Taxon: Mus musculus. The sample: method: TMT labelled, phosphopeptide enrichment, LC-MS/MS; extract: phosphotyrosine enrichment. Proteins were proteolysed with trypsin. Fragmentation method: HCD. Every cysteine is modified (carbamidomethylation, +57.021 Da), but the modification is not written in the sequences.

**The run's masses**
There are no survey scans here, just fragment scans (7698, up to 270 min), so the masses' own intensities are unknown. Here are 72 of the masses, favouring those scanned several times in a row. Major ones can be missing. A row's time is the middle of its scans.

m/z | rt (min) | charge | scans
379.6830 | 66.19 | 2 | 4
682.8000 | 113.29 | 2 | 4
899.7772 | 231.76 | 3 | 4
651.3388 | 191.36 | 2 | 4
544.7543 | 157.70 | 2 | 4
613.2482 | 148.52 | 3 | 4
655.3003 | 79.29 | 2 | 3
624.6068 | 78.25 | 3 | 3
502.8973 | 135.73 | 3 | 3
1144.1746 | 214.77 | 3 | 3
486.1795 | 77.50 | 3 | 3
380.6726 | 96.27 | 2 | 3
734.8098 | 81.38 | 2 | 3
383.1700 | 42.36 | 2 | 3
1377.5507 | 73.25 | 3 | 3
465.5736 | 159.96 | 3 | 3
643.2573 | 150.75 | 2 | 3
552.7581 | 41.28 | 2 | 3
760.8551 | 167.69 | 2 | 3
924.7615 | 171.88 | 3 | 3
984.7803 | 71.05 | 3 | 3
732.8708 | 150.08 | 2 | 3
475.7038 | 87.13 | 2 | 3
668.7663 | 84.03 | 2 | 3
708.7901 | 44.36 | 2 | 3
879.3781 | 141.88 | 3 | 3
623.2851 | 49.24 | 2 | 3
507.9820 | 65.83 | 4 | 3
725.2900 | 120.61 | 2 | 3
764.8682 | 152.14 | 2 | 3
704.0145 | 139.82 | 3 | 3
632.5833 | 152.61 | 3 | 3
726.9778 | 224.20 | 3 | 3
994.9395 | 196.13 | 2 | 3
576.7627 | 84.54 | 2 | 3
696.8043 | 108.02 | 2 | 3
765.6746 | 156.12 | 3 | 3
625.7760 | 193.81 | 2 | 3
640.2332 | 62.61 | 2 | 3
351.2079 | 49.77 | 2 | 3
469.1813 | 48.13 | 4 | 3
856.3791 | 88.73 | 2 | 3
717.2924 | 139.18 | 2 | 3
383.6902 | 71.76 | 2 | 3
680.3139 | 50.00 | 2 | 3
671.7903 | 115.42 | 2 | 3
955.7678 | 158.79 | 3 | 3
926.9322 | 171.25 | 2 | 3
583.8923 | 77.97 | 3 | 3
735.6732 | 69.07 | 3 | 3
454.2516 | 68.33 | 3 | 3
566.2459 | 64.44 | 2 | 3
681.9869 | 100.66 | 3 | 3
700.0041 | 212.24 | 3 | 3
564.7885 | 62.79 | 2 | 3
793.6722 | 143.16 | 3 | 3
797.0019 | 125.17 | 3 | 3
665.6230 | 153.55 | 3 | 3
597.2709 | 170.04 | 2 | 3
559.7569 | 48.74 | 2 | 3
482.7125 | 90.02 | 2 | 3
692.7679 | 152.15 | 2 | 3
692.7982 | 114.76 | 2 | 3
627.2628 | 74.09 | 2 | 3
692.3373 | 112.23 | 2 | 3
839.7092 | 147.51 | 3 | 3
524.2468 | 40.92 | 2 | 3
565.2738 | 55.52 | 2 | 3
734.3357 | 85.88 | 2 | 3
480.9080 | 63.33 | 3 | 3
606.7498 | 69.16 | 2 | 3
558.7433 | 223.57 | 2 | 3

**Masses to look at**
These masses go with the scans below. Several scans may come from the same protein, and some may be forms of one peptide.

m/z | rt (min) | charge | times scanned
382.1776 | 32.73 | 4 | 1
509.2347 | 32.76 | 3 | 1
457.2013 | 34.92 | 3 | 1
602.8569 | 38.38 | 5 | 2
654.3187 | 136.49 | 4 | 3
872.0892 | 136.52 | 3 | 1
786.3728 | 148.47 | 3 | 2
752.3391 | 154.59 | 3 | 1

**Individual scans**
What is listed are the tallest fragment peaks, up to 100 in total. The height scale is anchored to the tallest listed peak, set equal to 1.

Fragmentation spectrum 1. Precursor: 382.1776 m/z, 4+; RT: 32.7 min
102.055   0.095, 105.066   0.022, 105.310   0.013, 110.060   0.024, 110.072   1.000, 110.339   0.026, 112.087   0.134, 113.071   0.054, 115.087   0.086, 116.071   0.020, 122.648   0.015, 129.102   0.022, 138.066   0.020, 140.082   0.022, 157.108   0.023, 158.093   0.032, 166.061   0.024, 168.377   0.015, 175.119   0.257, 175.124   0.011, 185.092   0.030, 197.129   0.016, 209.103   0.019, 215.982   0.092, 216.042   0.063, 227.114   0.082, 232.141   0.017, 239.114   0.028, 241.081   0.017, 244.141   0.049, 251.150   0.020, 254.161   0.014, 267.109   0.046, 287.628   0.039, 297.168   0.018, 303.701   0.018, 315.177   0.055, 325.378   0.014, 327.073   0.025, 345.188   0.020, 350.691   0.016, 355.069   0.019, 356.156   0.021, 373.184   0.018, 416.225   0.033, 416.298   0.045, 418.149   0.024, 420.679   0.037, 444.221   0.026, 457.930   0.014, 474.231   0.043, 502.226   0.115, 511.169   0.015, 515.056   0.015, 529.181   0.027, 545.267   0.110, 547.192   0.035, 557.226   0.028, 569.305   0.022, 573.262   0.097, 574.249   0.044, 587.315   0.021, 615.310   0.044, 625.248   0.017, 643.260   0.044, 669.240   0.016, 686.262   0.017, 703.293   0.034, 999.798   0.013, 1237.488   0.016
Top candidate: ASREEIHEY[Phospho]RR (prob. 0.99)
Source protein: Alpha-internexin (Ina, P46660)
Peak identities:
102.055 → immonium E
110.072 → immonium H
112.087 → immonium R-17
157.108 → y1-18
158.093 → b3^2
175.119 → y1
216.042 → immonium Y(ph)
239.114 → internal-HE-28
244.141 → internal-SR
251.150 → internal-IH
267.109 → internal-HE
287.628 → y3^2
297.168 → b3-18
315.177 → b3
373.184 → internal-SRE
416.225 → a4
420.679 → y5^2
444.221 → b4
502.226 → internal-SREE
511.169 → internal-EY[Phospho]R-18
529.181 → internal-EY[Phospho]R
545.267 → a5
557.226 → y3-17
573.262 → b5
574.249 → y3
686.262 → y4-17
703.293 → y4

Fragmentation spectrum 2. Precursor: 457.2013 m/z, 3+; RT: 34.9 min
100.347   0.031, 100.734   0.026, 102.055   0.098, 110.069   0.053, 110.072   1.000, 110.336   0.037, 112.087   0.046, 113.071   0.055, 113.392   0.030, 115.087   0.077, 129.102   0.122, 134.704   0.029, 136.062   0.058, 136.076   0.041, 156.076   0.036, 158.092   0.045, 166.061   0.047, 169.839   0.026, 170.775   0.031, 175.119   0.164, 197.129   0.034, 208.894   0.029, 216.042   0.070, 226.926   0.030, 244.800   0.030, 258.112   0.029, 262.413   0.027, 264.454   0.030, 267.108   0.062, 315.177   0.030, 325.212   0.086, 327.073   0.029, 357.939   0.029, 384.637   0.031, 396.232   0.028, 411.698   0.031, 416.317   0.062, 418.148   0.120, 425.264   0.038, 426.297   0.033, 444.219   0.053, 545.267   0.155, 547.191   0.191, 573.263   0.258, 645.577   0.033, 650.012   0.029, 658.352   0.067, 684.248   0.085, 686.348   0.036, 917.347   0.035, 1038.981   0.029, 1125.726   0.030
Relative to scan 1, the neutral mass is about 156.10 Da lighter. Shared peaks include that scan's b3, b3^2, b4, b5 and y1. Moved by the same mass: scan 1's y3 to 418.148 (y2 here), y4 to 547.191 (y3 here).
Top candidate: ASREEIHEY[Phospho]R (prob. 0.99)
Source protein: Alpha-internexin (Ina, P46660)
Peak identities:
102.055 → immonium E
110.072 → immonium H
112.087 → immonium R-17
136.076 → immonium Y
158.092 → b3^2
175.119 → y1
216.042 → immonium Y(ph)
267.108 → internal-HE
315.177 → b3
418.148 → y2
444.219 → b4
545.267 → a5
547.191 → y3
573.263 → b5
658.352 → a6
684.248 → y4
686.348 → b6

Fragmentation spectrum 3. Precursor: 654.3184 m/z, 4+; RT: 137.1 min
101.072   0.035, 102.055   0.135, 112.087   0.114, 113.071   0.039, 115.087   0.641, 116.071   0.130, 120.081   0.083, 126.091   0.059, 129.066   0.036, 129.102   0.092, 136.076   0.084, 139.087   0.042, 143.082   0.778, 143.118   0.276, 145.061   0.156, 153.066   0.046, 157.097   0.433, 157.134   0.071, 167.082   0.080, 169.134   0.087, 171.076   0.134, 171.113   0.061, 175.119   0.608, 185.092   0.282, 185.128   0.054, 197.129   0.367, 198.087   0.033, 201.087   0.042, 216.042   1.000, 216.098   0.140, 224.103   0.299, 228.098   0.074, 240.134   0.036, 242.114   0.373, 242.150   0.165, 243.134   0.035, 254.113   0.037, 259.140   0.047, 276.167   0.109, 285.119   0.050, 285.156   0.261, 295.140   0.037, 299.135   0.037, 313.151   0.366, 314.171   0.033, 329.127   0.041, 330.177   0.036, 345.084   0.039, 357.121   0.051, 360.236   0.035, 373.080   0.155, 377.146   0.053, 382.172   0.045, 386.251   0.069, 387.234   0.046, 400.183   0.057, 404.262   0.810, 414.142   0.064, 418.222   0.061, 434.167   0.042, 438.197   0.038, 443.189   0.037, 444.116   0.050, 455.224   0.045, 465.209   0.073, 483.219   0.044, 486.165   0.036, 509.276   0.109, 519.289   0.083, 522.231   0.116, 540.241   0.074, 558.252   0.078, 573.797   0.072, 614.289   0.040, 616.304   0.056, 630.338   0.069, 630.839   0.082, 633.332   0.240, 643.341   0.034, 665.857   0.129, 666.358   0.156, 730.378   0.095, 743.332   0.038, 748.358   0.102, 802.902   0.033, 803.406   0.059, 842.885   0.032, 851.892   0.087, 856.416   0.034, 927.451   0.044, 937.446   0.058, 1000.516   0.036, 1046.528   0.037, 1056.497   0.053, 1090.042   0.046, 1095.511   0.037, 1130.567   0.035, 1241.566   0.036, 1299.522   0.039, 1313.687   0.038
Top candidate: AAVPSGASTGIY[Phospho]EALELRDNDKTR (prob. 0.95)
Source protein: Alpha-enolase (Eno1, P17182)
Peak identities:
102.055 → immonium E
112.087 → immonium R-17
115.087 → a2
136.076 → immonium Y
143.082 → b2
175.119 → y1
198.087 → internal-SGA-18
216.042 → immonium Y(ph)
216.098 → internal-SGA
224.103 → internal-PSG-18
242.114 → internal-PSG
242.150 → b3
259.140 → y2-17
276.167 → y2
313.151 → internal-PSGA
314.171 → internal-EAL
386.251 → y3-18
387.234 → y3-17
400.183 → internal-PSGAS
404.262 → y3
414.142 → internal-GIY[Phospho]
444.116 → internal-Y[Phospho]EA
486.165 → internal-IY[Phospho]E
509.276 → y8^2
519.289 → y4
573.797 → y9^2
616.304 → y5-17
630.338 → y10^2
630.839 → y10^2 M+1
633.332 → y5
665.857 → y11^2
666.358 → y11^2 M+1
730.378 → y12^2
748.358 → y6
842.885 → y13-18^2
851.892 → y13^2
1000.516 → y8-17
1313.687 → y11-17

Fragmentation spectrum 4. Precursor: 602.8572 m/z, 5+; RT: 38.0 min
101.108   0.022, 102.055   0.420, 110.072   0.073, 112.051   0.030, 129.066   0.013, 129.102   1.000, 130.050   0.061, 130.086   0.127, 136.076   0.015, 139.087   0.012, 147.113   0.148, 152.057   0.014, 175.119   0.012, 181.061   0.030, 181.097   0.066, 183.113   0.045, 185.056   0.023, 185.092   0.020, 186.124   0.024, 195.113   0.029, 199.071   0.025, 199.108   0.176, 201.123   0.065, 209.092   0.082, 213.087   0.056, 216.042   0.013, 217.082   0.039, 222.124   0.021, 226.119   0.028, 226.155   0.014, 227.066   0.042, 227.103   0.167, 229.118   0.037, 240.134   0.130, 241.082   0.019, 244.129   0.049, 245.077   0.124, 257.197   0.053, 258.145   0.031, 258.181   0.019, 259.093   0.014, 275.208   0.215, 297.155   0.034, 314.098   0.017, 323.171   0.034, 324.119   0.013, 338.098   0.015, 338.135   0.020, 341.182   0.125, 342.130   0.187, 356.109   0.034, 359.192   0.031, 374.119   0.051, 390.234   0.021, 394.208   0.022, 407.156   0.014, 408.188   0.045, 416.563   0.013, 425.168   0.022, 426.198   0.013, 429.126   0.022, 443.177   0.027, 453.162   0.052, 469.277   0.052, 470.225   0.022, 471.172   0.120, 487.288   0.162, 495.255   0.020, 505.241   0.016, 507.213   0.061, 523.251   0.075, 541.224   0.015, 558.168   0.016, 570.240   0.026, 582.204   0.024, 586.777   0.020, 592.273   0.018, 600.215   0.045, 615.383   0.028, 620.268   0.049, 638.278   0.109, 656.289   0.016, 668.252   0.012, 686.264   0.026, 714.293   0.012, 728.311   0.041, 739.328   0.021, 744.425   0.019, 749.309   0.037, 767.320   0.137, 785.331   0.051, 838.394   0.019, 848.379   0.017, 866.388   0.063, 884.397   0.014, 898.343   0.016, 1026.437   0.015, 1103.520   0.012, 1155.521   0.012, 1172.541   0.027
Top candidate: EGKPEDEVEPEDEEKS[Phospho]DEDEKPDKK (prob. 0.98)
Source protein: Transcription elongation factor A protein-like 3 (Tceal3, Q8R0A5)
Peak identities:
101.108 → immonium K
102.055 → a1
129.102 → y1-18
130.086 → y1-17
147.113 → y1
257.197 → y2-18
258.181 → y2-17
275.208 → y2
297.155 → b3-18
324.119 → internal-PED-18
341.182 → internal-KPD
342.130 → internal-PED
356.109 → internal-EDE-18
374.119 → internal-EDE
390.234 → y3
394.208 → b4-18
469.277 → y4-18
470.225 → internal-KPED
471.172 → internal-PEDE
487.288 → y4
523.251 → b5-18
570.240 → internal-PEDEV
586.777 → y10-98^2
600.215 → internal-PEDEE
615.383 → y5
620.268 → b11^2
638.278 → b6-18
656.289 → b6
728.311 → internal-PEDEEK
744.425 → y6
767.320 → b7-18
785.331 → b7
866.388 → b8-18
884.397 → b8
1103.520 → y9
1172.541 → y10-98

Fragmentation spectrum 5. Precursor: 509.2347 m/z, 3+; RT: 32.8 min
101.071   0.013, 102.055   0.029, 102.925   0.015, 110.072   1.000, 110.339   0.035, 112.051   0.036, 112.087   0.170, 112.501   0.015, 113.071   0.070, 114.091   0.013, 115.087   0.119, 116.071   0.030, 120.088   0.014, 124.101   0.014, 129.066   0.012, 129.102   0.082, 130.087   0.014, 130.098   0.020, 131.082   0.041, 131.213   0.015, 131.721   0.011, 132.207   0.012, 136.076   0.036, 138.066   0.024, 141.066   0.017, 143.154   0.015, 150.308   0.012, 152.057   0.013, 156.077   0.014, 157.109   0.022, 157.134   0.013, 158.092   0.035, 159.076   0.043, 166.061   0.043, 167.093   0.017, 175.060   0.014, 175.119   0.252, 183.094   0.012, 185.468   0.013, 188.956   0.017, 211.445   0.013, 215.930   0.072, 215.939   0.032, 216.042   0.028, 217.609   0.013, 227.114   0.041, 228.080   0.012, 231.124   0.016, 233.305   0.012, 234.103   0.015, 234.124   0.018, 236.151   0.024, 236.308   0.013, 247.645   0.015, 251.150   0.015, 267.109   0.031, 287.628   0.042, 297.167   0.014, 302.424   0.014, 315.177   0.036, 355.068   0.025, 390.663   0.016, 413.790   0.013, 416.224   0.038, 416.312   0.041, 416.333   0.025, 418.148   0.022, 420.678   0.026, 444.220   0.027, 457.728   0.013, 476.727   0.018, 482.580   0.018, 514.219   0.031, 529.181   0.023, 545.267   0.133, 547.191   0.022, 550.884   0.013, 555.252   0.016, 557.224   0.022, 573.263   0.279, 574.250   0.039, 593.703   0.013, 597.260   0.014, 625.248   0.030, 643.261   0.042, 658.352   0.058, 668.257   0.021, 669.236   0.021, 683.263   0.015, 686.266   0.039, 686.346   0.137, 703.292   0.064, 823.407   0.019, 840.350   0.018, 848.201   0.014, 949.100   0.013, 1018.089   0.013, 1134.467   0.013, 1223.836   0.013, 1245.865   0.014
Same neutral mass as scan 1, in a different charge state and at about the same time. Recurring here: scan 1's b3^2, b4, b5, y1, y3, y3^2, y4 and y5^2.
Top candidate: ASREEIHEY[Phospho]RR (prob. 0.99)
Source protein: Alpha-internexin (Ina, P46660)
Peak identities:
102.055 → immonium E
110.072 → immonium H
112.087 → immonium R-17
131.082 → a2
136.076 → immonium Y
141.066 → b2-18
157.109 → y1-18
158.092 → b3^2
159.076 → b2
175.119 → y1
216.042 → immonium Y(ph)
251.150 → internal-IH
267.109 → internal-HE
287.628 → y3^2
297.167 → b3-18
315.177 → b3
416.224 → a4
420.678 → y5^2
444.220 → b4
476.727 → b8^2
529.181 → internal-EY[Phospho]R
545.267 → a5
555.252 → b5-18
557.224 → y3-17
573.263 → b5
574.250 → y3
597.260 → y8-18^2
658.352 → a6
686.266 → y4-17
686.346 → b6
703.292 → y4
823.407 → b7
840.350 → y5

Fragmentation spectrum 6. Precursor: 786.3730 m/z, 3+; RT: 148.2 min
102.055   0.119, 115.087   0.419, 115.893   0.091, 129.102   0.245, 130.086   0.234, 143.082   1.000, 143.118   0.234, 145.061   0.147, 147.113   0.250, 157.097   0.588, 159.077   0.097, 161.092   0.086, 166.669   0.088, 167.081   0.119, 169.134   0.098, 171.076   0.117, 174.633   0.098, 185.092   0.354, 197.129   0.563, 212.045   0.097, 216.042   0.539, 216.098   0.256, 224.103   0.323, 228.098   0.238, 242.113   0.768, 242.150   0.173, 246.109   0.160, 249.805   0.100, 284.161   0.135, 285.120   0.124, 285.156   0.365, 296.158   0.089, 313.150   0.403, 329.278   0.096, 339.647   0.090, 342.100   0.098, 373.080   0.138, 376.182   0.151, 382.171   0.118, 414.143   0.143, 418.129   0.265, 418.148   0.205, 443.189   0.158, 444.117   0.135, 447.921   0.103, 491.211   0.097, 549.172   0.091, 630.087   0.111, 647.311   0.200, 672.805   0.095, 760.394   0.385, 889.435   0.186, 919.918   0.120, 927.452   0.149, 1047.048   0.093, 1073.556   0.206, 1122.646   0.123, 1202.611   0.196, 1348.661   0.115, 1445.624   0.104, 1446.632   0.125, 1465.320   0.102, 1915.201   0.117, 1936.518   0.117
Compared with scan 3, the neutral mass is about 257.15 Da lighter. The peaks in common include that scan's b2 and b3. Moved by the same mass: that scan's y3 to 147.113 (y1 here), y5 to 376.182 (y3 here), y6 to 491.211 (y4 here).
Top candidate: AAVPSGASTGIY[Phospho]EALELRDNDK (prob. 0.90)
Source protein: Alpha-enolase (Eno1, P17182)
Peak identities:
102.055 → immonium E
115.087 → a2
129.102 → y1-18
130.086 → y1-17
143.082 → b2
147.113 → y1
216.042 → immonium Y(ph)
216.098 → internal-SGA
224.103 → internal-PSG-18
242.113 → internal-PSG
242.150 → b3
246.109 → y4^2
284.161 → internal-VPS
313.150 → internal-PSGA
376.182 → y3
414.143 → internal-GIY[Phospho]
444.117 → internal-Y[Phospho]EA
491.211 → y4
647.311 → y5
760.394 → y6
889.435 → y7
1073.556 → y9
1202.611 → y10
1445.624 → y11
1446.632 → y11 M+1

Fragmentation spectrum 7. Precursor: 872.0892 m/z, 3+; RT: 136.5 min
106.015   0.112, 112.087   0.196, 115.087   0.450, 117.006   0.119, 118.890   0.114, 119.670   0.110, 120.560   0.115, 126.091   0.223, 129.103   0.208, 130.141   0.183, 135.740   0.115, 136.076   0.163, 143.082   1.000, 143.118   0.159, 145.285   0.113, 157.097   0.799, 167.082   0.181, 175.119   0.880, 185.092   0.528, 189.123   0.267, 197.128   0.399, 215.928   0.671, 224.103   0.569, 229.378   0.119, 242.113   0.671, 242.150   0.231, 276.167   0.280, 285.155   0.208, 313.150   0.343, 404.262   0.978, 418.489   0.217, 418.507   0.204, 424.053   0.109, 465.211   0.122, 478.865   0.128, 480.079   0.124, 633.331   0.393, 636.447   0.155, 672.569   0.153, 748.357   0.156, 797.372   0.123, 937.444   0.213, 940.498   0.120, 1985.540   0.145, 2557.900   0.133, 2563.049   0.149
Top candidate: AAVPSGASTGIY[Phospho]EALELRDNDKTR (prob. 0.45); alternatively AAVPS[Phospho]GASTGIYEALELRDNDKTR (prob. 0.20); alternatively AAVPSGAS[Phospho]TGIYEALELRDNDKTR (prob. 0.15); alternatively AAVPSGAST[Phospho]GIYEALELRDNDKTR (prob. 0.10)
Source protein: Alpha-enolase (Eno1, P17182)
Peak identities (first sequence):
112.087 → immonium R-17
115.087 → a2
136.076 → immonium Y
143.082 → b2
175.119 → y1
224.103 → internal-PSG-18
242.113 → internal-PSG
242.150 → b3
276.167 → y2
313.150 → internal-PSGA
404.262 → y3
633.331 → y5
748.357 → y6

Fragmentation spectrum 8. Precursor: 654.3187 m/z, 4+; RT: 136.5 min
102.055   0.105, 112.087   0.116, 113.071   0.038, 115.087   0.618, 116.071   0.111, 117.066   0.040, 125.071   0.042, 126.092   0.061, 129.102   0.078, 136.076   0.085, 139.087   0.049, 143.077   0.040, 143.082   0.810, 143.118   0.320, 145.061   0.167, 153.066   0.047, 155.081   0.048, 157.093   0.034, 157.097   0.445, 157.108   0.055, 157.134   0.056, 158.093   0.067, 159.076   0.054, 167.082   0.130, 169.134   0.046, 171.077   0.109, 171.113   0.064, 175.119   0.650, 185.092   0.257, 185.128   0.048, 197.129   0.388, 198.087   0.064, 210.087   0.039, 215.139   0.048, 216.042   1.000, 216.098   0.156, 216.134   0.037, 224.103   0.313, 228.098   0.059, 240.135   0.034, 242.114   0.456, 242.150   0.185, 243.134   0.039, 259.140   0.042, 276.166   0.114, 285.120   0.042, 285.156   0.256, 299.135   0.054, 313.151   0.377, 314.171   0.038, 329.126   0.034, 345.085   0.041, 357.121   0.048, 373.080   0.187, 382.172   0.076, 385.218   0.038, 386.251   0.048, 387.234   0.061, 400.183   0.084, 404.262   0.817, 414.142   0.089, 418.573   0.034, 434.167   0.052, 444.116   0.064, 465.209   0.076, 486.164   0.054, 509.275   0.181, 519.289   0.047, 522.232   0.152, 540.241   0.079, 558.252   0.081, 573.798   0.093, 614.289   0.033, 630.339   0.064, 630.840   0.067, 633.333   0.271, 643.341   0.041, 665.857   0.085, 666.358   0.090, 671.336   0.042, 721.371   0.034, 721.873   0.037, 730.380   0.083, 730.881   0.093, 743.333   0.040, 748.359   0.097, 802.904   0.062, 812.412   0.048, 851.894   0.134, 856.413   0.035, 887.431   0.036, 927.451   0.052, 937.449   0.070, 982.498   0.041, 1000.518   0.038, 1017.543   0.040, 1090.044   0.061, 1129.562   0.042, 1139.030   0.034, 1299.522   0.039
The same precursor as scan 3. Shared peaks include scan 3's y5, y6, y8^2, y9^2, y10^2, y11^2, y12^2 and y13^2.
Top candidate: AAVPSGASTGIY[Phospho]EALELRDNDKTR (prob. 0.98)
Source protein: Alpha-enolase (Eno1, P17182)
Peak identities:
102.055 → immonium E
112.087 → immonium R-17
115.087 → a2
125.071 → b2-18
136.076 → immonium Y
143.082 → b2
157.108 → y1-18
158.093 → y1-17
175.119 → y1
198.087 → internal-SGA-18
216.042 → immonium Y(ph)
216.098 → internal-SGA
224.103 → internal-PSG-18
242.114 → internal-PSG
242.150 → b3
259.140 → y2-17
276.166 → y2
313.151 → internal-PSGA
314.171 → internal-EAL
385.218 → internal-LRD
386.251 → y3-18
387.234 → y3-17
400.183 → internal-PSGAS
404.262 → y3
414.142 → internal-GIY[Phospho]
444.116 → internal-Y[Phospho]EA
486.164 → internal-IY[Phospho]E
509.275 → y8^2
519.289 → y4
573.798 → y9^2
630.339 → y10^2
630.840 → y10^2 M+1
633.333 → y5
665.857 → y11^2
666.358 → y11^2 M+1
721.371 → y12-18^2
721.873 → y12-17^2
730.380 → y12^2
730.881 → y12^2 M+1
748.359 → y6
851.894 → y13^2
887.431 → y7-17
1000.518 → y8-17
1017.543 → y8
1129.562 → y9-17

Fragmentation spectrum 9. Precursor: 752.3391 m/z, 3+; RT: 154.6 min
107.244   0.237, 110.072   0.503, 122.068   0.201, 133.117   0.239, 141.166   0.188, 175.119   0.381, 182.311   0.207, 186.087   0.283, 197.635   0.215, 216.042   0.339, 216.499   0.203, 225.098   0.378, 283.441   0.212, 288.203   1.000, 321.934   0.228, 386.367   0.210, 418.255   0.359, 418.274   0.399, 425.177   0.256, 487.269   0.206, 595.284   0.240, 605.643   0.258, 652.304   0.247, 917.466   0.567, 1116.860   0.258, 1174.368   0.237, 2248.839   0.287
Top candidate: HSAEVAGY[Phospho]QDSIGQLESDLR (prob. 0.75); alternatively HSAEVAGYQDS[Phospho]IGQLESDLR (prob. 0.10)
Source protein: Alpha-internexin (Ina, P46660)
Peak identities (first sequence):
110.072 → immonium H
175.119 → y1
186.087 → internal-GQ
216.042 → immonium Y(ph)
225.098 → b2
288.203 → y2
425.177 → b4
595.284 → b6
652.304 → b7
917.466 → y8

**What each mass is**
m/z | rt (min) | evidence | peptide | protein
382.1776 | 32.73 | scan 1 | ASREEIHEY[Phospho]RR | Ina
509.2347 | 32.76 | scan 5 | ASREEIHEY[Phospho]RR | Ina
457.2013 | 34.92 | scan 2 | ASREEIHEY[Phospho]R | Ina
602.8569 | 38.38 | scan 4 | EGKPEDEVEPEDEEKS[Phospho]DEDEKPDKK | Tceal3
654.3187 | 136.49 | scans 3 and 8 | AAVPSGASTGIY[Phospho]EALELRDNDKTR | Eno1
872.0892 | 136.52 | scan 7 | AAVPSGASTGIY[Phospho]EALELRDNDKTR (site uncertain) | Eno1
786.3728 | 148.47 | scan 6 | AAVPSGASTGIY[Phospho]EALELRDNDK | Eno1
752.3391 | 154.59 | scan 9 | HSAEVAGY[Phospho]QDSIGQLESDLR (site uncertain) | Ina

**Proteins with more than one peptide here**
- Scans 1, 2, 5 and 9: 3 peptides of Alpha-internexin (Ina, P46660). These scans cover residues 307-317 and 347-366 of its 501 residues.
- Scans 3, 6, 7 and 8: 2 peptides of Alpha-enolase (Eno1, P17182). These scans cover residues 33-56 of its 434 residues.